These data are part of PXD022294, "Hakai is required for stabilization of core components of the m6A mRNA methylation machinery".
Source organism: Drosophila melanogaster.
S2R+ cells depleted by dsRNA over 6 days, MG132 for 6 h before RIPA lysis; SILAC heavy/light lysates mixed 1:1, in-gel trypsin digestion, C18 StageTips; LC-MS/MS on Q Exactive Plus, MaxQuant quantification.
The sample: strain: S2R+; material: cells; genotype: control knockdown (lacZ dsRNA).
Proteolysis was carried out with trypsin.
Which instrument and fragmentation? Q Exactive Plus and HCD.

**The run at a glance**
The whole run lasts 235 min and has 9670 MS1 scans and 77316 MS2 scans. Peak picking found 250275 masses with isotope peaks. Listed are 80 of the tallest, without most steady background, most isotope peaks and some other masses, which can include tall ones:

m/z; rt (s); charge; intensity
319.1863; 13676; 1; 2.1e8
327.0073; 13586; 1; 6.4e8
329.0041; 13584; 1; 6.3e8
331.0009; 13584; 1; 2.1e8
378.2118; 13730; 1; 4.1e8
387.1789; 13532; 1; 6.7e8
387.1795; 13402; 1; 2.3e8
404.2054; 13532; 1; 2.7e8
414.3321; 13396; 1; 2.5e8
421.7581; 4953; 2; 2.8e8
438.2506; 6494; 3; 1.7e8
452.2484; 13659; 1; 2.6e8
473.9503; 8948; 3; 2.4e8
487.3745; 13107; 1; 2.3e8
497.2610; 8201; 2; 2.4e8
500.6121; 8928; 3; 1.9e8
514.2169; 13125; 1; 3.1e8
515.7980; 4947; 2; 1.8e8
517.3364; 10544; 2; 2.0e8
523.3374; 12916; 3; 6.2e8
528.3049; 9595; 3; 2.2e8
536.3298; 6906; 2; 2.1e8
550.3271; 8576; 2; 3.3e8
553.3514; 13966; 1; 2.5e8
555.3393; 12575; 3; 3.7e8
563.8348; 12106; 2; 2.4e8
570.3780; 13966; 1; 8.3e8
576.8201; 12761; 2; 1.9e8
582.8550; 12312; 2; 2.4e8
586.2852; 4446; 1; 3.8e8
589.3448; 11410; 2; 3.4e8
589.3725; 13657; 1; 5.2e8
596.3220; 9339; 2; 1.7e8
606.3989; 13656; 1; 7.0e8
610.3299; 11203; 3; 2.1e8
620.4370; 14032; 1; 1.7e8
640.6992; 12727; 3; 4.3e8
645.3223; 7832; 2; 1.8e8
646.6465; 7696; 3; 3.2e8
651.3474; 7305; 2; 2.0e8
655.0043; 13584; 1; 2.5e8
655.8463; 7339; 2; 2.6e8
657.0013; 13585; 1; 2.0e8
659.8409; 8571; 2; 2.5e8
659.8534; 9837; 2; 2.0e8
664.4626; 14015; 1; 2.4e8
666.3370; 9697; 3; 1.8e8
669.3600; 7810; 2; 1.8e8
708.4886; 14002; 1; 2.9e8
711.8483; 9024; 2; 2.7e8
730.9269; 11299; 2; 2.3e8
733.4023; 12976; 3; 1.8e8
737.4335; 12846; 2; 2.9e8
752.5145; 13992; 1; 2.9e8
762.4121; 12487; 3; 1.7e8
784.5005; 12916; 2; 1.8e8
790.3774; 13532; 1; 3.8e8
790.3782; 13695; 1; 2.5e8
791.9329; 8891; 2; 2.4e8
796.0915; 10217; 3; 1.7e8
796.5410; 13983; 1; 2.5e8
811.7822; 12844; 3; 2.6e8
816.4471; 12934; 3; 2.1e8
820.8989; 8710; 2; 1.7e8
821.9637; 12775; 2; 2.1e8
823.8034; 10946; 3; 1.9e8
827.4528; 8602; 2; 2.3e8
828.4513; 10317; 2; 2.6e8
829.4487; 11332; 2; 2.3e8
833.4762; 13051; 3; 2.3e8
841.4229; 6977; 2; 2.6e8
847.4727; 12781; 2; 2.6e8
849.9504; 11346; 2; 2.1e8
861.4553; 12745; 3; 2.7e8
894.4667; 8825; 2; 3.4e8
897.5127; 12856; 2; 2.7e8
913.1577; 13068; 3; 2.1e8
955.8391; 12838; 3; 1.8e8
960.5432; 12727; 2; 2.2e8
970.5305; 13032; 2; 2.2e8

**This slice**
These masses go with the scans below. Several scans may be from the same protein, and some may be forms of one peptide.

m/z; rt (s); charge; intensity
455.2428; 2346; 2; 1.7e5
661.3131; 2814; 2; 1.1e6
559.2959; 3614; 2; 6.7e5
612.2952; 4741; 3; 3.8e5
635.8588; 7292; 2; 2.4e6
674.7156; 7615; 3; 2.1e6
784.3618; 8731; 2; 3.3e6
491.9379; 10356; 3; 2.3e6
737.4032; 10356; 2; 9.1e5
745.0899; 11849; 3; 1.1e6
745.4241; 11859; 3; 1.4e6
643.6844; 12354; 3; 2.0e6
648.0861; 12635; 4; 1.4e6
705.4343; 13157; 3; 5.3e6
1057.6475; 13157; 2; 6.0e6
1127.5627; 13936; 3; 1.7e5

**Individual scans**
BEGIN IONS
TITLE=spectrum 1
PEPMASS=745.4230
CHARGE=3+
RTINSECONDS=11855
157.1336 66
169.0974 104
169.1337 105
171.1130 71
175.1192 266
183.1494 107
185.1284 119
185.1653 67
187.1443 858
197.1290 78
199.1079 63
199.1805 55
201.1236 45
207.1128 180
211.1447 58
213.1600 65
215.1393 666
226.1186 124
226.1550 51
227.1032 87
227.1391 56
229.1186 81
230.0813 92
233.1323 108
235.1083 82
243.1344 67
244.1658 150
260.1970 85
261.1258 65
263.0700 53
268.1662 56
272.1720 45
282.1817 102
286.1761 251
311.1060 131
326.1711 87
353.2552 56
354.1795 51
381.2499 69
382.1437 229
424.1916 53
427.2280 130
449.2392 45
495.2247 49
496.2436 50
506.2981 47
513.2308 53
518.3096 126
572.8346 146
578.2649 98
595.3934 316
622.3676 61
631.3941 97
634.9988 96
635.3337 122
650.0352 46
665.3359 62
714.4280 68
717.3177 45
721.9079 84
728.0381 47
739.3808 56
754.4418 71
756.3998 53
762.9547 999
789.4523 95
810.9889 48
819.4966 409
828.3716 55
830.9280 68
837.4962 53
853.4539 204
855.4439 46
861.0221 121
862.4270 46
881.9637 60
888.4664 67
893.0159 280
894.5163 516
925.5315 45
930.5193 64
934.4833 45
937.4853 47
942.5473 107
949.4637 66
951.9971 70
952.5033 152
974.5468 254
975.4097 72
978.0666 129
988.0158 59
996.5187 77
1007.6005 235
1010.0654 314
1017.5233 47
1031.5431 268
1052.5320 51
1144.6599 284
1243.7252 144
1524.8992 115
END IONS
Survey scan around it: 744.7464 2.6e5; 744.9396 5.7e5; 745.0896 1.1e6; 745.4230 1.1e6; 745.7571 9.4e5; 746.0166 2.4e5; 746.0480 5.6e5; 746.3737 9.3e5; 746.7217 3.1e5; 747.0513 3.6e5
Peak annotations: 175.12 [y1 +R] | 595.39 [y5] | 837.50 [y7 +NQ] | 894.52 [y8 +G] | 1007.60 [y9 +I] | 1144.66 [y10 +H] | 572.83 [y10++] | 1243.73 [y11 +V] | 622.37 [y11++] | 714.43 [y13++ +AI] | 1524.90 [y14 +P] | 762.95 [y14++] | 819.50 [y15++ +L] | 893.02 [y16++ +M[+15.9949]] | 974.55 [y17++ +Y] | 650.04 [y17+++] | 1010.07 [y18++ +A] | 215.14 [b2 +TL] | 286.18 [b3 +A] | 449.24 [b4 +Y] | 754.44 [y14-NH3++] | 810.99 [y15-NH3++] | 942.55 [y17-CH4SO++] | 978.07 [y18-CH4SO++] | 197.13 [b2-H2O] | 268.17 [b3-H2O] | 578.26 [b5-H2O] | 187.14 [a2] | 157.13 [internal LA-CO] | 169.10 [internal PA] | 171.11 [internal IG] | 183.15 [internal LP-CO] | 185.13 [internal LA] | 185.17 [internal IV-CO] | 207.11 [internal AY-CO] | 211.14 [internal LP] | 213.16 [internal IV] | 226.12 [internal QP] | 233.13 [internal M[+15.9949]L-CO] | 235.11 [internal AY] | 261.13 [internal M[+15.9949]L] | 282.18 [internal LPA] | 311.11 [internal YM[+15.9949]] | 381.25 [internal PAIV] | 382.14 [internal AYM[+15.9949]] | 424.19 [internal YM[+15.9949]L] | 495.22 [internal LAYM[+15.9949]] | 518.31 [internal PAIVH] | 631.39 [internal PAIVHI]
Rank 1: TLAYM[+15.9949]LPAIVHIGNQPPIIR selected as M+1
Estimated confidence: 99%

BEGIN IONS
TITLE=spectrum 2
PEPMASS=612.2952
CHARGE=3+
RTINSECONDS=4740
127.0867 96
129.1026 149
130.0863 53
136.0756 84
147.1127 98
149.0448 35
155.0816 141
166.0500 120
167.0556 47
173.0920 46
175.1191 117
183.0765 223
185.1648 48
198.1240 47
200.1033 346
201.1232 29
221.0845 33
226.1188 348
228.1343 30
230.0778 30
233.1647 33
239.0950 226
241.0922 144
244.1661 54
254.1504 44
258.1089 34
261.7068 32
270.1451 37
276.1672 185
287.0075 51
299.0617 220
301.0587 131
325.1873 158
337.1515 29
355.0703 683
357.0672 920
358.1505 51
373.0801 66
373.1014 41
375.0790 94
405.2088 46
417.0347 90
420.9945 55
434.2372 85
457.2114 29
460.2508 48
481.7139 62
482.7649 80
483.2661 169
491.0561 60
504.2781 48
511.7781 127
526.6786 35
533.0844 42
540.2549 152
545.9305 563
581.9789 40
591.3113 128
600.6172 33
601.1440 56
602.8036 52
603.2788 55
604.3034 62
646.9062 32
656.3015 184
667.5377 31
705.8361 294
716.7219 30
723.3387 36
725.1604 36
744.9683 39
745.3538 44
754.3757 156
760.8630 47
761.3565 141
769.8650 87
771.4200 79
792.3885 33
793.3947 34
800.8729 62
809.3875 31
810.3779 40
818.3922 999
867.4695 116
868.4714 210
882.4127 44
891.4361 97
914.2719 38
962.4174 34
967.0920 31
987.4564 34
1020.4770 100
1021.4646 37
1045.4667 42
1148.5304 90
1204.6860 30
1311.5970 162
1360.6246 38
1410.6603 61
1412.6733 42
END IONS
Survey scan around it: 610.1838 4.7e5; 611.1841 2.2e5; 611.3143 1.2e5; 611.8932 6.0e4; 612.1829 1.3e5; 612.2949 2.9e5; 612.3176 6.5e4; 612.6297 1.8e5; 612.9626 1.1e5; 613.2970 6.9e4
Peak annotations: 175.12 [y1 +R] | 276.17 [y2 +T] | 405.21 [y3 +E] | 504.28 [y4 +V] | 591.31 [y5 +S] | 754.38 [y6 +Y] | 891.44 [y7 +H] | 1020.48 [y8 +E] | 1148.53 [y9 +Q] | 1311.60 [y10 +Y] | 656.30 [y10++] | 1410.66 [y11 +V] | 705.84 [y11++] | 769.87 [y12++ +Q] | 818.39 [y13++ +P] | 545.93 [y13+++] | 882.41 [y14++ +Q] | 200.10 [b2 +AQ] | 760.86 [y12-H2O++] | 761.36 [y12-NH3++] | 809.39 [y13-H2O++] | 183.08 [b2-NH3] | 1412.67 [b12-H2O] | 325.19 [internal PQV] | 745.35 [internal PQVYQE] | 136.08 [immonium Y]
Rank 1: AQPQVYQEHYSVETR
Estimated confidence: 99%

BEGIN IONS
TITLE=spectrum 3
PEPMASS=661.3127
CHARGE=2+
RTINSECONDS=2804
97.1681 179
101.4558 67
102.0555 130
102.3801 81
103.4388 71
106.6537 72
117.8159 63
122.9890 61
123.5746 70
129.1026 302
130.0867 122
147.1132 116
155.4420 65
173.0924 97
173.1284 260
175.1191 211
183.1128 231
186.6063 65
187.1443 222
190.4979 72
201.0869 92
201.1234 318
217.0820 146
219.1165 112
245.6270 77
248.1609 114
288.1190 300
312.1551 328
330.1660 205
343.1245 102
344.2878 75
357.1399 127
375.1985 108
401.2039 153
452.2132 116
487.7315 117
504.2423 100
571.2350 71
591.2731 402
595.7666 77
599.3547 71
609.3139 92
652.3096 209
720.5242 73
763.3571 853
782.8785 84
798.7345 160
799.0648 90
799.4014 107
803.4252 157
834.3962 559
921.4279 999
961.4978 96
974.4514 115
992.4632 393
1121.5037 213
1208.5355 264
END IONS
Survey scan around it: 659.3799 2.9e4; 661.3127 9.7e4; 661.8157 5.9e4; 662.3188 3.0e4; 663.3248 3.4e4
Peak annotations: 175.12 [y1 +R] | 375.20 [y3 +AE] | 504.24 [y4 +E] | 591.27 [y5 +S] | 763.36 [y7 +TA] | 834.40 [y8 +A] | 921.43 [y9 +S] | 992.46 [y10 +A] | 1121.50 [y11 +E] | 1208.54 [y12 +S] | 201.12 [b2 +IS] | 330.17 [b3 +E] | 401.20 [b4 +A] | 452.21 [y9-H2O++] | 974.45 [y10-H2O] | 487.73 [y10-H2O++] | 595.77 [y12-H2O++] | 183.11 [b2-H2O] | 312.16 [b3-H2O] | 173.13 [a2] | 652.31 [prec-H2O++] | 173.09 [internal AT] | 201.09 [internal EA] | 217.08 [internal SE] | 288.12 [internal SEA] | 102.06 [immonium E]
Rank 1: ISEASATASEAER
Estimated confidence: 99%

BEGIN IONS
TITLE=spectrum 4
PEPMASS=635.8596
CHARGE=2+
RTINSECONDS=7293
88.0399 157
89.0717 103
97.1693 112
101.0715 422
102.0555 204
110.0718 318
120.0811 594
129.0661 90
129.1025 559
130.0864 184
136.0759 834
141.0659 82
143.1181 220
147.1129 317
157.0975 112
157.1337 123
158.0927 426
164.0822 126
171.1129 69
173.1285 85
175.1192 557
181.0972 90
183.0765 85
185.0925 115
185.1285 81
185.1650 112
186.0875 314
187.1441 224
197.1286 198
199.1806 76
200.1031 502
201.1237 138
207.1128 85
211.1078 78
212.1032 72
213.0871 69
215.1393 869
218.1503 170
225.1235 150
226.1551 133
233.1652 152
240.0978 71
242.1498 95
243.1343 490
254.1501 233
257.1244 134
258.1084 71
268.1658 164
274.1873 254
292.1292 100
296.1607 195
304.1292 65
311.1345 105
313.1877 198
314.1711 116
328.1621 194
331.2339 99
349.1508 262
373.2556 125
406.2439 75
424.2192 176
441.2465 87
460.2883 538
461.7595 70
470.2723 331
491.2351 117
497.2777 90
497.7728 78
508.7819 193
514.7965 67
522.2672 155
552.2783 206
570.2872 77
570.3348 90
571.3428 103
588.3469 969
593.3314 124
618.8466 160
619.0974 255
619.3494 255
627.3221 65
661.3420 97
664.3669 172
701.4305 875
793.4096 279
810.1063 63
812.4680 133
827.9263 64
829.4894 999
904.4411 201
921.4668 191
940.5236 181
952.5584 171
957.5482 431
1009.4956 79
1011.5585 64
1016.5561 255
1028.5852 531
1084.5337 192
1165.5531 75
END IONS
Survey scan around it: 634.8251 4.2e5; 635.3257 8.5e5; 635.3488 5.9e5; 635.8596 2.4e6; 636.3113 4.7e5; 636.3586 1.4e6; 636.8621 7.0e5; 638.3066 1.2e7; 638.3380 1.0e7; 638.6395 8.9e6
Peak annotations: 175.12 [y1 +R] | 274.19 [y2 +V] | 373.26 [y3 +V] | 460.29 [y4 +S] | 588.35 [y5 +Q] | 701.43 [y6 +I] | 829.49 [y7 +Q] | 957.55 [y8 +Q] | 1028.59 [y9 +A] | 514.80 [y9++] | 571.34 [y10++ +L] | 243.13 [b2 +EL] | 314.17 [b3 +A] | 570.29 [b5 +QQ] | 158.09 [y1-NH3] | 570.33 [y5-H2O] | 812.47 [y7-NH3] | 406.24 [y7-H2O++] | 940.52 [y8-NH3] | 470.27 [y8-H2O++] | 1011.56 [y9-NH3] | 225.12 [b2-H2O] | 296.16 [b3-H2O] | 424.22 [b4-H2O] | 552.28 [b5-H2O] | 102.06 [a1] | 215.14 [a2] | 157.13 [internal LA-CO] | 185.13 [internal LA] | 200.10 [internal AQ] | 242.15 [internal QI] | 257.12 [internal QQ] | 313.19 [internal LAQ] | 328.16 [internal AQQ] | 441.25 [internal LAQQ] | 101.07 [immonium Q]
Rank 1: ELAQQIQSVVR
Estimated confidence: 99%
Another precursor seems to contribute: NAYQEAFDIAK, charge 2, m/z 635.31; its peaks: 147.11 [y1] | 186.09 [b2] | 218.15 [y2] | 331.23 [y3] | 349.15 [b3] | 593.33 [y5] | 664.37 [y6] | 793.41 [y7] | 921.47 [y8] | 1084.53 [y9]

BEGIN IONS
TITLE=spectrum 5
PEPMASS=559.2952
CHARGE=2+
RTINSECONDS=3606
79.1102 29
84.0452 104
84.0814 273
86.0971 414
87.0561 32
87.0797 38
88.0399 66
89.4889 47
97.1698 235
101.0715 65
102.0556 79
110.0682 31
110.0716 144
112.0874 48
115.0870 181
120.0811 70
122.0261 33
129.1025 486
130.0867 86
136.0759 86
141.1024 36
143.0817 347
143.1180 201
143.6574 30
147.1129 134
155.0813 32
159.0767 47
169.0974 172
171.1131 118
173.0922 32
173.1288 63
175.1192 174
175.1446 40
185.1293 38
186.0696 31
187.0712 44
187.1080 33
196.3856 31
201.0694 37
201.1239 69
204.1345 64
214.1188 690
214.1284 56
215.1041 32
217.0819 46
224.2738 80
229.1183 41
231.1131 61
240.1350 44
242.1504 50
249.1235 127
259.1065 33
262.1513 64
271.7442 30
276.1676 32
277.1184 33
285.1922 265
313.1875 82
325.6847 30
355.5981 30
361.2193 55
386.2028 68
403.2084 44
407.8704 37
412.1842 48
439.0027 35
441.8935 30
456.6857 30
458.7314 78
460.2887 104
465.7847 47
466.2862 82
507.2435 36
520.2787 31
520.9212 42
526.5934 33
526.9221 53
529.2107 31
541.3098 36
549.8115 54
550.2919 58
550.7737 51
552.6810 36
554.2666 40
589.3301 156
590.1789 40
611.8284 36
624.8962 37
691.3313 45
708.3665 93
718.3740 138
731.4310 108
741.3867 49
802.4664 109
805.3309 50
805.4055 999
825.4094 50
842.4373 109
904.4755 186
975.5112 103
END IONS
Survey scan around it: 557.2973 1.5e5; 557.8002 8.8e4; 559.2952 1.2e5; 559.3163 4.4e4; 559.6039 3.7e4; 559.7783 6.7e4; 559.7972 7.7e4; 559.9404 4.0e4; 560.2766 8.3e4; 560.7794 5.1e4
Peak annotations: 175.12 [y1 +R] | 262.15 [y2 +S] | 361.22 [y3 +V] | 460.29 [y4 +V] | 589.33 [y5 +E] | 718.37 [y6 +E] | 805.41 [y7 +S] | 403.21 [y7++] | 904.48 [y8 +V] | 975.51 [y9 +A] | 143.08 [b2 +AA] | 214.12 [b3 +A] | 313.19 [b4 +V] | 115.09 [a2] | 285.19 [a4] | 550.29 [prec-H2O++] | 242.15 [internal AAV] | 84.05 [immonium E-H2O] | 102.06 [immonium E] | 112.09 [immonium R-NH3]
Rank 1: AAAVSEEVVSR
Estimated confidence: 99%

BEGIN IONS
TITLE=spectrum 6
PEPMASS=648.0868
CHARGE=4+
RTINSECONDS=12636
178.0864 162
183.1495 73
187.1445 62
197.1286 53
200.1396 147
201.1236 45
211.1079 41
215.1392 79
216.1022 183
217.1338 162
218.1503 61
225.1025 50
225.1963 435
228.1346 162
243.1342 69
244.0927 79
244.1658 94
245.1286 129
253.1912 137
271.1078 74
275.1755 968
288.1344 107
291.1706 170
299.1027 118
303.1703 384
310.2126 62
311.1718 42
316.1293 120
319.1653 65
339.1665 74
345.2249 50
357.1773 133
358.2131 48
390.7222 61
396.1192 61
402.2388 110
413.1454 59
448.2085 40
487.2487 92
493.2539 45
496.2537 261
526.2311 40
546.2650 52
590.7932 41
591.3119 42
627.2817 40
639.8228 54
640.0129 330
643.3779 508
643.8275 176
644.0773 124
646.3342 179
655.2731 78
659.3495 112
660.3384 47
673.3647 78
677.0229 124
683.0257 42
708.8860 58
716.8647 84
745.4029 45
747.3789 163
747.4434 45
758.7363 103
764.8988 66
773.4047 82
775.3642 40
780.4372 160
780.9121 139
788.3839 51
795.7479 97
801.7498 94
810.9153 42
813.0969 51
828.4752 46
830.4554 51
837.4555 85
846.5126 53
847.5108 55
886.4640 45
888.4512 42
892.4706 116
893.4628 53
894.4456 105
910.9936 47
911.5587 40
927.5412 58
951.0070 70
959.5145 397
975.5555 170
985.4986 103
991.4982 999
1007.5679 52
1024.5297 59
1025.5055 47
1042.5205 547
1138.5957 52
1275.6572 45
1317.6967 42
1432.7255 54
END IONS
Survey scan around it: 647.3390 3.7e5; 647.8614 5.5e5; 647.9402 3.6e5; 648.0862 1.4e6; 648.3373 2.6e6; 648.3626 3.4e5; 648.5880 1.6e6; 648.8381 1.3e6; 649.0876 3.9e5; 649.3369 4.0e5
Peak annotations: 218.15 [y2 +AK] | 643.38 [y6] | 780.44 [y7 +H] | 390.72 [y7++] | 1007.57 [y9 +NI] | 1317.70 [y11 +FY] | 659.35 [y11++] | 1432.73 [y12 +D] | 716.86 [y12++] | 780.91 [y13++ +K] | 837.46 [y14++ +L] | 910.99 [y15++ +F] | 959.51 [y16++ +P] | 640.01 [y16+++] | 683.03 [y17+++ +E] | 758.74 [y19+++ +NL] | 801.75 [y20+++ +E] | 316.13 [b2 +WE] | 200.14 [y2-H2O] | 201.12 [y2-NH3] | 951.01 [y16-NH3++] | 413.15 [b3-NH3] | 526.23 [b4-NH3] | 655.27 [b5-NH3] | 288.13 [a2] | 643.83 [prec-NH3++++] | 339.17 [internal ENL-H2O] | 357.18 [internal ENL] | 358.21 [internal PFL] | 644.08 [prec-NH3++++ M+1]
Rank 1: WENLEPFLKDFYNIHPNTLAK
Estimated confidence: 99%

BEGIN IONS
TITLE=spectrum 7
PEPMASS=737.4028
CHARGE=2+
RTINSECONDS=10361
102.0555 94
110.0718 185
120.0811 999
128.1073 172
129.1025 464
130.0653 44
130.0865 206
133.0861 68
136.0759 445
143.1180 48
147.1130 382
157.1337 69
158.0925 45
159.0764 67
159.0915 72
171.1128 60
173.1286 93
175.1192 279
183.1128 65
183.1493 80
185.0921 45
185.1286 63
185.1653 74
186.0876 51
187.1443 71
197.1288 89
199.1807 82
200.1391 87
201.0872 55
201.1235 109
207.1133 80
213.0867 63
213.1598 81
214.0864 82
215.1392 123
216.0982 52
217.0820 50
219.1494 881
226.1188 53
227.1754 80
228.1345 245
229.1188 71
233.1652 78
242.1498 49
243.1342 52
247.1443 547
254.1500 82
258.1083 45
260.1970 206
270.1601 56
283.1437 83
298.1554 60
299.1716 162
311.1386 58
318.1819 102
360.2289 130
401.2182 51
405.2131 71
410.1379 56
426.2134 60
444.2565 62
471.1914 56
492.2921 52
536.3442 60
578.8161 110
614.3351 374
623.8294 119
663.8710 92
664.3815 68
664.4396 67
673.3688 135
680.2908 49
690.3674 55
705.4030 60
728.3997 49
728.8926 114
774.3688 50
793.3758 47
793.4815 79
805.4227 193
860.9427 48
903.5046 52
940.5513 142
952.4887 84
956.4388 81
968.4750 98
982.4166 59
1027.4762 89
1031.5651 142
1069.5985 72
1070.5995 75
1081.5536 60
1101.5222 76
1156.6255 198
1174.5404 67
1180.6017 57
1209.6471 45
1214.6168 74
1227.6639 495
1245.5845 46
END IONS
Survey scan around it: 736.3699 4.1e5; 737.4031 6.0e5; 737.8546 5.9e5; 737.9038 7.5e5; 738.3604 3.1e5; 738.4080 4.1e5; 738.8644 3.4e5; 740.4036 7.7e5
Peak annotations: 147.11 [y1 +K] | 260.20 [y2 +L] | 536.34 [y4 +YI] | 664.44 [y5 +K] | 793.48 [y6 +E] | 940.55 [y7 +F] | 1069.60 [y8 +E] | 1156.63 [y9 +S] | 578.82 [y9++] | 1227.66 [y10 +A] | 614.34 [y10++] | 663.87 [y11++ +V] | 247.14 [b2 +FV] | 318.18 [b3 +A] | 405.21 [b4 +S] | 1101.52 [b9] | 1214.62 [b10 +I] | 129.10 [y1-H2O] | 130.09 [y1-NH3] | 1209.65 [y10-H2O] | 219.15 [a2] | 728.40 [prec-H2O++] | 728.89 [prec-NH3++] | 143.12 [internal VA-CO] | 159.08 [internal AS] | 171.11 [internal VA] | 199.18 [internal IL-CO] | 217.08 [internal SE] | 227.18 [internal IL] | 102.06 [immonium E] | 120.08 [immonium F] | 136.08 [immonium Y] | 1070.60 [y8 M+1]
Rank 1: FVASEFEKYILK
Estimated confidence: 99%

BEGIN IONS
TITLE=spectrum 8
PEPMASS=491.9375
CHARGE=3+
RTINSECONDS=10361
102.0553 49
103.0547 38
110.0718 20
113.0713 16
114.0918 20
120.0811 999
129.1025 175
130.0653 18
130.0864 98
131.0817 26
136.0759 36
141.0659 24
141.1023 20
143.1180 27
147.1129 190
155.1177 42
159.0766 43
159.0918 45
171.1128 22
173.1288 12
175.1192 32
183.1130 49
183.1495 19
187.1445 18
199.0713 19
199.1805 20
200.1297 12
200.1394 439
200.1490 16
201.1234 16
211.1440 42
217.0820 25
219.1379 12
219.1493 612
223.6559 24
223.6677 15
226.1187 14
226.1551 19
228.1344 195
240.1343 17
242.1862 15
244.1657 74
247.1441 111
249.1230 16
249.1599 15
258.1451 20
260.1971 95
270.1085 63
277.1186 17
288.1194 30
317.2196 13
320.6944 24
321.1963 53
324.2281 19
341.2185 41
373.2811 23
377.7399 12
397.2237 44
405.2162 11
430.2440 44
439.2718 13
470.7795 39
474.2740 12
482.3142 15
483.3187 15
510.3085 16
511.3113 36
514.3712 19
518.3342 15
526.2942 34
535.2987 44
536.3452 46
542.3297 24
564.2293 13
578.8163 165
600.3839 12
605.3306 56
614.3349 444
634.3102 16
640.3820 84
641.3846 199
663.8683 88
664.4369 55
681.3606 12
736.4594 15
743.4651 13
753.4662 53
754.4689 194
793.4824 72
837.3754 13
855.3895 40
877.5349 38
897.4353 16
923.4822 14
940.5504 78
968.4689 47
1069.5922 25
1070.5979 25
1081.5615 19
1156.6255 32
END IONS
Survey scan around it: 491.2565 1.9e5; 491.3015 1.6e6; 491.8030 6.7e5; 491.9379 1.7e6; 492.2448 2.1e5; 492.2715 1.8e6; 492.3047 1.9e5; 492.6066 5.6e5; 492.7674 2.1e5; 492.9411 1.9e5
Same neutral mass as scan 7, at another charge and at about the same time. Shared peaks include scan 7's y5, y6, y7, y8, y9, y9++, y10++ and y11++.
Peak annotations: 147.11 [y1 +K] | 260.20 [y2 +L] | 373.28 [y3 +I] | 187.14 [y3++] | 536.35 [y4 +Y] | 664.44 [y5 +K] | 793.48 [y6 +E] | 940.55 [y7 +F] | 470.78 [y7++] | 1069.59 [y8 +E] | 535.30 [y8++] | 1156.63 [y9 +S] | 578.82 [y9++] | 614.33 [y10++ +A] | 663.87 [y11++ +V] | 247.14 [b2 +FV] | 405.22 [b4 +AS] | 129.10 [y1-H2O] | 130.09 [y1-NH3] | 242.19 [y2-H2O] | 518.33 [y4-H2O] | 526.29 [y8-H2O++] | 605.33 [y10-H2O++] | 219.15 [a2] | 131.08 [internal AS-CO] | 141.07 [internal AS-H2O] | 143.12 [internal VA-CO] | 159.08 [internal AS] | 171.11 [internal VA] | 199.07 [internal SE-H2O] | 217.08 [internal SE] | 240.13 [internal EK-H2O] | 249.12 [internal EF-CO] | 258.15 [internal EK] | 270.11 [internal ASE-H2O] | 277.12 [internal EF] | 288.12 [internal ASE] | 102.06 [immonium E] | 120.08 [immonium F] | 136.08 [immonium Y] | 1070.60 [y8 M+1]
Rank 1: FVASEFEKYILK
Estimated confidence: 99%
Another precursor seems to contribute: NILPLWPK, charge 2, m/z 490.80; its peaks: 228.13 [b2] | 244.17 [y2] | 341.22 [b3] | 430.24 [y3] | 640.38 [y5] | 753.47 [y6]

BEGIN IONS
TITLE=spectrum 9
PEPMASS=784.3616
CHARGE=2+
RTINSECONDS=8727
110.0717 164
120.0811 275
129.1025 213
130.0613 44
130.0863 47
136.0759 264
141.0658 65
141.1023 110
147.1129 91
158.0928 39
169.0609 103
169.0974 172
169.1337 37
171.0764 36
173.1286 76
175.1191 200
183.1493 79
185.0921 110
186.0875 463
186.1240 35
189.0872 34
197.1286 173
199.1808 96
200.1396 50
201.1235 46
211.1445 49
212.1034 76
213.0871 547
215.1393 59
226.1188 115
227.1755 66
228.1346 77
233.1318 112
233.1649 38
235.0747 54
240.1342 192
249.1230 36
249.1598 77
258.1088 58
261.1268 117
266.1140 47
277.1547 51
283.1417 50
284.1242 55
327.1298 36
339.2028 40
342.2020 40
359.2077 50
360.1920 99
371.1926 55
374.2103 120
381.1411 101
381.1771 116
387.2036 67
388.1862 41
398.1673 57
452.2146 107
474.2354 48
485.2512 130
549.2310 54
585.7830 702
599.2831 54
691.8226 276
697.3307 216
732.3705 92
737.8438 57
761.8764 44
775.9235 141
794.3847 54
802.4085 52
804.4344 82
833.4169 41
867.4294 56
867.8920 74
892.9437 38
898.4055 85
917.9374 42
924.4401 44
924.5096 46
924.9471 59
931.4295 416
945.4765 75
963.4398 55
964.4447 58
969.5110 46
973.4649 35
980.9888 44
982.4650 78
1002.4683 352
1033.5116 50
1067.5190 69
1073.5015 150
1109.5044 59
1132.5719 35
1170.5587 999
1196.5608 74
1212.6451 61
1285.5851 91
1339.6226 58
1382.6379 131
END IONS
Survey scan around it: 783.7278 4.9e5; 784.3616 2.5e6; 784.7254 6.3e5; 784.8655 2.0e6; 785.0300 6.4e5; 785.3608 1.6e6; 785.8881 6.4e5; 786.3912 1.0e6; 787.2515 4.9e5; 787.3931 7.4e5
Peak annotations: 175.12 [y1 +R] | 485.25 [y3 +FY] | 697.33 [y5 +PD] | 931.43 [y7 +FS] | 1002.47 [y8 +A] | 1073.50 [y9 +A] | 1170.56 [y10 +P] | 585.78 [y10++] | 1285.59 [y11 +D] | 1382.64 [y12 +P] | 691.82 [y12++] | 186.09 [b2 +AN] | 283.14 [b3 +P] | 398.17 [b4 +D] | 169.06 [b2-NH3] | 266.11 [b3-NH3] | 381.14 [b4-NH3] | 549.23 [b6-NH3] | 158.09 [a2] | 141.10 [internal PA-CO] | 169.10 [internal PA] | 185.09 [internal SP] | 212.10 [internal NP] | 213.09 [internal PD] | 240.13 [internal PAA] | 284.12 [internal DPA] | 327.13 [internal NPD] | 381.18 [internal PDPA] | 387.20 [internal PAAF] | 452.21 [internal PDPAA] | 474.24 [internal PAAFS] | 599.28 [internal PDPAAF] | 120.08 [immonium F] | 136.08 [immonium Y]
Rank 1: ANPDPAAFSPDFYR
Estimated confidence: 99%

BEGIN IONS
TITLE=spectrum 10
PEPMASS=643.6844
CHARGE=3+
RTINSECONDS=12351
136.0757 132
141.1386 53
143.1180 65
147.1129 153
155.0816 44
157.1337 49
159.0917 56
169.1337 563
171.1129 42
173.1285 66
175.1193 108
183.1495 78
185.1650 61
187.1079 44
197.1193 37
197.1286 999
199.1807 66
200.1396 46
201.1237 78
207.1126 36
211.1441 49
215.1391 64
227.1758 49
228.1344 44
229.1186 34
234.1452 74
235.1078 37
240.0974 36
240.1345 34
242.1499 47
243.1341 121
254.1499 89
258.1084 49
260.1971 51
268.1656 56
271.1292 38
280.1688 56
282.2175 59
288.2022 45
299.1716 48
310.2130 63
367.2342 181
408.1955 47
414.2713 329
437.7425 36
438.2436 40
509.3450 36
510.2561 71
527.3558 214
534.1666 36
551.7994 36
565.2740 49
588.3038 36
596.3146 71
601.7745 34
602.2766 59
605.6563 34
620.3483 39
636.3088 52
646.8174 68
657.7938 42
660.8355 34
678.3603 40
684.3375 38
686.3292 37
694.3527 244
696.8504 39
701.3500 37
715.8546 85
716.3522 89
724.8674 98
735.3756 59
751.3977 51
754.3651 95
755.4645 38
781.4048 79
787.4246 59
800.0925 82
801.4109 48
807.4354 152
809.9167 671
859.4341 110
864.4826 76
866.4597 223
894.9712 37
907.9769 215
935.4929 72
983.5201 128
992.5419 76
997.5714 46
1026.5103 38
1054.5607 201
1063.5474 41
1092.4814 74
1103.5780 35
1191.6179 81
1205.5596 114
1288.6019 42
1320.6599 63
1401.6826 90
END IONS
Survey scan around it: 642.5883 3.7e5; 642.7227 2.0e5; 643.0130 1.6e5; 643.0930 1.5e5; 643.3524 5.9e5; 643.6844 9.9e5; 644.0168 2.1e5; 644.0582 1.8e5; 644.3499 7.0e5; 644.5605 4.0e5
Peak annotations: no ion series assigned
Rank 1: unknown

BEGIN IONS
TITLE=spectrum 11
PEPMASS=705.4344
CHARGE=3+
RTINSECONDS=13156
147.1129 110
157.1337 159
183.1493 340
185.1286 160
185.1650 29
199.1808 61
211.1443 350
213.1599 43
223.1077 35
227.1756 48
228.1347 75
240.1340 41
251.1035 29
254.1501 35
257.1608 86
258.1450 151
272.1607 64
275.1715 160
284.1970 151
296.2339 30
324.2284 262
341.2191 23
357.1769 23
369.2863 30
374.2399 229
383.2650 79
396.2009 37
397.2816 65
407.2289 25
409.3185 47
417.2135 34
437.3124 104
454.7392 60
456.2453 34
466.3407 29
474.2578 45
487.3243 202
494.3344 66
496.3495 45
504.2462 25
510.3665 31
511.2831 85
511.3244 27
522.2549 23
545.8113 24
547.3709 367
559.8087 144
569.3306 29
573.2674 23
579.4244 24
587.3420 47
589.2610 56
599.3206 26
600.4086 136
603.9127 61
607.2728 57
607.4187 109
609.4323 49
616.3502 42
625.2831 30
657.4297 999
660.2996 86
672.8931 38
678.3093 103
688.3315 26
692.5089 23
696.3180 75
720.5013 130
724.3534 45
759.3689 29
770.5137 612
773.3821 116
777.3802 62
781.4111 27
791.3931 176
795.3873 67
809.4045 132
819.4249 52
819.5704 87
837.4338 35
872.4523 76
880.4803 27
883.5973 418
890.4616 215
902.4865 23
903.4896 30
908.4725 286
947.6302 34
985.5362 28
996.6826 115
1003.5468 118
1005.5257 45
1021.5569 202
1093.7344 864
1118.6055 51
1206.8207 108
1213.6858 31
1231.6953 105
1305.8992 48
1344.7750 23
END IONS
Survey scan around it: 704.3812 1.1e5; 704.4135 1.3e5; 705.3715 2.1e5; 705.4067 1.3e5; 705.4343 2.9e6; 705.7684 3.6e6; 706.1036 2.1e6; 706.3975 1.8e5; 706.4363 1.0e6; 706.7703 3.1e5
Peak annotations: 147.11 [y1 +K] | 275.17 [y2 +Q] | 374.24 [y3 +V] | 487.32 [y4 +L] | 600.41 [y5 +L] | 657.43 [y6 +G] | 770.51 [y7 +L] | 883.60 [y8 +L] | 996.68 [y9 +L] | 1093.73 [y10 +P] | 547.37 [y10++] | 1206.82 [y11 +L] | 603.91 [y11++] | 1305.90 [y12 +V] | 185.13 [b2 +IA] | 272.16 [b3 +S] | 522.25 [b5 +YS] | 696.32 [b7 +SS] | 809.40 [b8 +L] | 908.47 [b9 +V] | 1021.56 [b10 +L] | 1118.61 [b11 +P] | 1231.70 [b12 +L] | 1344.78 [b13 +L] | 257.16 [y2-H2O] | 258.15 [y2-NH3] | 254.15 [b3-H2O] | 417.21 [b4-H2O] | 504.25 [b5-H2O] | 678.31 [b7-H2O] | 791.39 [b8-H2O] | 890.46 [b9-H2O] | 1003.55 [b10-H2O] | 1213.69 [b12-H2O] | 157.13 [a2] | 781.41 [a8] | 880.48 [a9] | 183.15 [internal LP-CO] | 185.17 [internal LV-CO] | 199.18 [internal LL-CO] | 211.14 [internal LP] | 213.16 [internal LV] | 223.11 [internal SY-CO] | 227.18 [internal LL] | 228.13 [internal VQ] | 251.10 [internal SY] | 284.20 [internal LLG] | 324.23 [internal LPL] | 341.22 [internal LVQ] | 383.27 [internal GLLV] | 397.28 [internal LLLG] | 437.31 [internal LPLL] | 494.33 [internal PLLLG] | 607.42 [internal PLLLGL]
Rank 1: IASYSSSLVLPLLLGLLVQK
Estimated confidence: 99%

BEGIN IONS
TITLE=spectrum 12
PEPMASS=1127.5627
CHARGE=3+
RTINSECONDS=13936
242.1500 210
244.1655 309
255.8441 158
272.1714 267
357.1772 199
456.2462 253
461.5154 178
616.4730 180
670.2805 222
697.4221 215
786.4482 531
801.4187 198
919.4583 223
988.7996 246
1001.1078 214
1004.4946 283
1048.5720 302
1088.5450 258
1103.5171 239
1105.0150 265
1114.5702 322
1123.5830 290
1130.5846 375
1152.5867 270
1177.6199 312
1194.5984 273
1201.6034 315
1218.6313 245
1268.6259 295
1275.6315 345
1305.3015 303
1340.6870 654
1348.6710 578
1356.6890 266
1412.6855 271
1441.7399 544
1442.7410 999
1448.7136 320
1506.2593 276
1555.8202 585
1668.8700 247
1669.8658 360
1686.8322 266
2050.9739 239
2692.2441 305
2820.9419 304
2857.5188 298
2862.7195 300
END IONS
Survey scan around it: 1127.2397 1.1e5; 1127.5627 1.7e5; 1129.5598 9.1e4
Peak annotations: no ion series assigned
Rank 1: no peptide assigned

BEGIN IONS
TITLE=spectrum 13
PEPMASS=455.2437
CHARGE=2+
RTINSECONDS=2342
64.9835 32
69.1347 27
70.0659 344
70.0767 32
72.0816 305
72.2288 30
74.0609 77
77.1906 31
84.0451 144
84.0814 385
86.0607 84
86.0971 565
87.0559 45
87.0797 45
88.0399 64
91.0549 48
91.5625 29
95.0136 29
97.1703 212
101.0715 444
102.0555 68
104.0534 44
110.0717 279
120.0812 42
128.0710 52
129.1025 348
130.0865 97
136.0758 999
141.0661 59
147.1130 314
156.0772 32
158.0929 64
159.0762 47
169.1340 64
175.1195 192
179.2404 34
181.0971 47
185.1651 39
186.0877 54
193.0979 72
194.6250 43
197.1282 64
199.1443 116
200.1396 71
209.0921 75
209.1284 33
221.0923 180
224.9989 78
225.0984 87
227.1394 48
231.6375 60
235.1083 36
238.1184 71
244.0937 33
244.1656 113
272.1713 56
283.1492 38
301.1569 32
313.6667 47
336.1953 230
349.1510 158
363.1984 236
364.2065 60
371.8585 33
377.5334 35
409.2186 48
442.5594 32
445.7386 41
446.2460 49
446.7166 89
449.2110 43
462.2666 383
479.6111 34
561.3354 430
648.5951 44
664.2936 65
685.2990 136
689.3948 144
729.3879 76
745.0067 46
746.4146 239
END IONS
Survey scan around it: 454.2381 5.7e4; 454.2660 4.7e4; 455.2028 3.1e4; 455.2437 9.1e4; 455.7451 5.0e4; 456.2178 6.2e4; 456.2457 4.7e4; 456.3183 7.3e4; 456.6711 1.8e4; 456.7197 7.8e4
Peak annotations: 175.12 [y1 +R] | 363.20 [y3 +ST] | 462.27 [y4 +V] | 231.64 [y4++] | 561.34 [y5 +V] | 689.39 [y6 +Q] | 746.41 [y7 +G] | 221.09 [b2 +YG] | 349.15 [b3 +Q] | 158.09 [y1-NH3] | 336.20 [y6-H2O++] | 729.39 [y7-NH3] | 193.10 [a2] | 72.08 [immonium V] | 74.06 [immonium T] | 84.05 [immonium Q-NH3] | 101.07 [immonium Q] | 136.08 [immonium Y]
Rank 1: YGQVVSTR
Estimated confidence: 99%

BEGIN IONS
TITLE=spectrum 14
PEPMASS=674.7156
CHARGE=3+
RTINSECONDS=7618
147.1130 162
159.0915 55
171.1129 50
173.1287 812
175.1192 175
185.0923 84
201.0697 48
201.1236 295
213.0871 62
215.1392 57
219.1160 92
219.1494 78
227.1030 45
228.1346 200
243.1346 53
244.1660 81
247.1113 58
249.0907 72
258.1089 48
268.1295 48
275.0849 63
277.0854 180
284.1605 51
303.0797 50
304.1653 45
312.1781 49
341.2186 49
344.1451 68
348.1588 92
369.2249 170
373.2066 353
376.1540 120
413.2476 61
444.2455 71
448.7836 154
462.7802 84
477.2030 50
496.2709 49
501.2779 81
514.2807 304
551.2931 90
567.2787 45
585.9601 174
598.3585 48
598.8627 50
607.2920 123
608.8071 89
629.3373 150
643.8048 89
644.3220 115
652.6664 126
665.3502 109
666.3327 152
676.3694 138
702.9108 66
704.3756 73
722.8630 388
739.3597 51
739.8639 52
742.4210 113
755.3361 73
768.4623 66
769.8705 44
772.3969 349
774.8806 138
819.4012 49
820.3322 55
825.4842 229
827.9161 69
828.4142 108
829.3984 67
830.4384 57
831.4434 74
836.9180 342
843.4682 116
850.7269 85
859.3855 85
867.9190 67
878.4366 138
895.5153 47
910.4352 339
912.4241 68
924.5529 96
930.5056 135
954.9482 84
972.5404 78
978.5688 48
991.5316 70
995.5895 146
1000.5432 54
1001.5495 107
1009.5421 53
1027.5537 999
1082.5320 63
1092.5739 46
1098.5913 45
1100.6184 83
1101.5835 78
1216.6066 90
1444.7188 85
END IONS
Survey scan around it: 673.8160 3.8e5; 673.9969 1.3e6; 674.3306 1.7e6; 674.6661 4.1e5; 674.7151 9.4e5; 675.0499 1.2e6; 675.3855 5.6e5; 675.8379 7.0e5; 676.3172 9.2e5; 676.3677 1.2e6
Peak annotations: 175.12 [y1 +R] | 501.28 [y4 +QPT] | 629.34 [y5 +Q] | 742.42 [y6 +L] | 843.47 [y7 +T] | 930.51 [y8 +S] | 1027.55 [y9 +P] | 514.28 [y9++] | 1098.59 [y10 +A] | 228.13 [b2 +VQ] | 341.22 [b3 +L] | 825.48 [b7] | 413.25 [b7++] | 924.55 [b8 +V] | 462.78 [b8++] | 995.59 [b9 +A] | 1009.54 [y9-H2O] | 978.57 [b9-NH3]
Rank 1: VQLKLENVAPSTLQQPTR
Estimated confidence: 99%

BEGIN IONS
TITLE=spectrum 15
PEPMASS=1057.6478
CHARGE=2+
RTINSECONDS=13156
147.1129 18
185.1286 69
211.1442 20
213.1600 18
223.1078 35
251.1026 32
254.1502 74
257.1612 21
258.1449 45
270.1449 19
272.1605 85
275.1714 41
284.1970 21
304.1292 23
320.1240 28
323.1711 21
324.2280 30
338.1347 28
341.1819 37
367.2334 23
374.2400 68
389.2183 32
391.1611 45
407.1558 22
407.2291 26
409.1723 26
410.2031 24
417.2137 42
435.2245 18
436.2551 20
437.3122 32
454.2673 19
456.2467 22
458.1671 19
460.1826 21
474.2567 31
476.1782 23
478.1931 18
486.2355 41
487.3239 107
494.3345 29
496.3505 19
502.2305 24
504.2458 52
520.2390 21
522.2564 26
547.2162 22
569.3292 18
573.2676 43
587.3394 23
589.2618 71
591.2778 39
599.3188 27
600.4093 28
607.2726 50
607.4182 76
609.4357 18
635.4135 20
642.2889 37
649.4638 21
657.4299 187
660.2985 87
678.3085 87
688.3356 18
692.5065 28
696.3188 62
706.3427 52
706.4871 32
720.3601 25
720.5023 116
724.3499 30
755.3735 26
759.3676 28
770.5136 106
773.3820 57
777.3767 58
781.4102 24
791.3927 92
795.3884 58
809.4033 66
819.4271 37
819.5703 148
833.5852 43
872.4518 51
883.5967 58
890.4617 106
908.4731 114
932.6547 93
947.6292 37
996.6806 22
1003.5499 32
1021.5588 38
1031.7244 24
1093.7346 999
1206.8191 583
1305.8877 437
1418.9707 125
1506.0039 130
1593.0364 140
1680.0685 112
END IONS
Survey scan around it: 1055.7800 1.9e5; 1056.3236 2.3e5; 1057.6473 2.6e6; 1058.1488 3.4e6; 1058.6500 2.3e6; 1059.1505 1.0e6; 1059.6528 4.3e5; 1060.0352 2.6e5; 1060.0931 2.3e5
Same neutral mass as scan 11, in a different charge state and at about the same time. Recurring here: scan 11's y5, y6, y7, y8, y9, y10, y11 and y12.
Peak annotations: 147.11 [y1 +K] | 275.17 [y2 +Q] | 374.24 [y3 +V] | 487.32 [y4 +L] | 600.41 [y5 +L] | 657.43 [y6 +G] | 770.51 [y7 +L] | 883.60 [y8 +L] | 996.68 [y9 +L] | 1093.73 [y10 +P] | 1206.82 [y11 +L] | 1305.89 [y12 +V] | 1418.97 [y13 +L] | 1506.00 [y14 +S] | 1593.04 [y15 +S] | 1680.07 [y16 +S] | 185.13 [b2 +IA] | 272.16 [b3 +S] | 435.22 [b4 +Y] | 522.26 [b5 +S] | 696.32 [b7 +SS] | 809.40 [b8 +L] | 908.47 [b9 +V] | 1021.56 [b10 +L] | 257.16 [y2-H2O] | 258.14 [y2-NH3] | 254.15 [b3-H2O] | 417.21 [b4-H2O] | 504.25 [b5-H2O] | 591.28 [b6-H2O] | 678.31 [b7-H2O] | 791.39 [b8-H2O] | 890.46 [b9-H2O] | 1003.55 [b10-H2O] | 407.23 [a4] | 781.41 [a8] | 211.14 [internal LP] | 213.16 [internal LV] | 223.11 [internal SY-CO] | 251.10 [internal SY] | 284.20 [internal LLG] | 320.12 [internal SYS-H2O] | 324.23 [internal LPL] | 338.13 [internal SYS] | 409.17 [internal ASYS] | 437.31 [internal LPLL] | 494.33 [internal PLLLG] | 607.42 [internal PLLLGL]
Rank 1: IASYSSSLVLPLLLGLLVQK
Estimated confidence: 99%

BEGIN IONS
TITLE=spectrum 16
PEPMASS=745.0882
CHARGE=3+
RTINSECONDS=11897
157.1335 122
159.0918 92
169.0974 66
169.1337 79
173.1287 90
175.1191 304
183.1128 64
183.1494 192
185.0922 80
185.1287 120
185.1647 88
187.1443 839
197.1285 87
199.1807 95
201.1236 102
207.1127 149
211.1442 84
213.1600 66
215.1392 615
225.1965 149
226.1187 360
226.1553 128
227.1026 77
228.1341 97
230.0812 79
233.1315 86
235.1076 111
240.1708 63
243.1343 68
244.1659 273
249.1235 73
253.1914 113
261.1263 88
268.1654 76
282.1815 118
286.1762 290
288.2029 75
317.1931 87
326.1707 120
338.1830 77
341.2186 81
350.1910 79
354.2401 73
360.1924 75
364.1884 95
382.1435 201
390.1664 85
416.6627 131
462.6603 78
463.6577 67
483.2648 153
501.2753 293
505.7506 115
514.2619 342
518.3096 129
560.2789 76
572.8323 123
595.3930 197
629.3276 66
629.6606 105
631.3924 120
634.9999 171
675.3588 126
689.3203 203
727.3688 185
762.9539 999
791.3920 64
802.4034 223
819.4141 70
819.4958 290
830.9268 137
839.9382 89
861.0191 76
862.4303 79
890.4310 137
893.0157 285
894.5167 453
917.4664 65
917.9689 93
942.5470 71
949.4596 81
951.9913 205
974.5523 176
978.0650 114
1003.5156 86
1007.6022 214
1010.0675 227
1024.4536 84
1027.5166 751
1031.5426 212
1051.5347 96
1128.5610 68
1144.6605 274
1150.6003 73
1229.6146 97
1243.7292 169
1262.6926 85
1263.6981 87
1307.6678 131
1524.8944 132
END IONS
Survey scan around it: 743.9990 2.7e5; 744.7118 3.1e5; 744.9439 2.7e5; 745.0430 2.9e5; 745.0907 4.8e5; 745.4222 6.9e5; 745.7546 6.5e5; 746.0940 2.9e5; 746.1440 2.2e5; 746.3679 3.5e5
Peak annotations: 175.12 [y1 +R] | 288.20 [y2 +I] | 595.39 [y5 +PPI] | 894.52 [y8 +GNQ] | 1007.60 [y9 +I] | 1144.66 [y10 +H] | 572.83 [y10++] | 1243.73 [y11 +V] | 1524.89 [y14 +PAI] | 762.95 [y14++] | 819.50 [y15++ +L] | 893.02 [y16++ +M[+15.9949]] | 974.55 [y17++ +Y] | 1010.07 [y18++ +A] | 215.14 [b2 +TL] | 286.18 [b3 +A] | 861.02 [y16-CH4SO++] | 942.55 [y17-CH4SO++] | 978.07 [y18-CH4SO++] | 197.13 [b2-H2O] | 268.17 [b3-H2O] | 187.14 [a2] | 282.18 [internal LPA] | 382.14 [internal AYM[+15.9949]] | 518.31 [internal PAIVH] | 631.39 [internal PAIVHI]
Rank 1: TLAYM[+15.9949]LPAIVHIGNQPPIIR
Estimated confidence: 99%

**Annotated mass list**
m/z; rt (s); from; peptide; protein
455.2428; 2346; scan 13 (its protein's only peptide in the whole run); YGQVVSTR; shep (rests on one peptide)
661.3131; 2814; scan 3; ISEASATASEAER; RH04535p (Q9VXV4)
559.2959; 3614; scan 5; AAAVSEEVVSR; SD03870p (Q9VJ61)
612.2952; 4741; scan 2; AQPQVYQEHYSVETR; Pax
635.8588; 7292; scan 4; ELAQQIQSVVR; mahe
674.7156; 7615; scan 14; VQLKLENVAPSTLQQPTR; RH04535p (Q9VXV4)
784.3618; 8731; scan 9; ANPDPAAFSPDFYR; SD03870p (Q9VJ61)
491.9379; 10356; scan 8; FVASEFEKYILK; SD03870p (Q9VJ61)
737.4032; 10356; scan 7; FVASEFEKYILK; SD03870p (Q9VJ61)
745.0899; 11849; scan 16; TLAYM[+15.9949]LPAIVHIGNQPPIIR; mahe
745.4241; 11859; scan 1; TLAYM[+15.9949]LPAIVHIGNQPPIIR selected as M+1; mahe
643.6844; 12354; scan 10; unassigned; -
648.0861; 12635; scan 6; WENLEPFLKDFYNIHPNTLAK; mahe
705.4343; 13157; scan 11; IASYSSSLVLPLLLGLLVQK; RH04535p (Q9VXV4)
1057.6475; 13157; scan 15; IASYSSSLVLPLLLGLLVQK; RH04535p (Q9VXV4)
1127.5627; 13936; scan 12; unassigned; -

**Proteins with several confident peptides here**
- Scans 1, 4, 6 and 16: 3 peptides of RNA helicase (mahe, Q9W3M7). These scans cover residues 191-211, 288-307 and 321-331 of its 945 residues.
- Scans 3, 11, 14 and 15: 3 peptides of RH04535p (Dmel\CG11655, Q9VXV4). These scans cover residues 47-64, 285-304 and 437-449 of its 455 residues.
- Scans 5, 7, 8 and 9: 3 peptides of SD03870p (Dmel\CG10376, Q9VJ61). These scans cover residues 28-38, 117-128 and 225-238 of its 428 residues.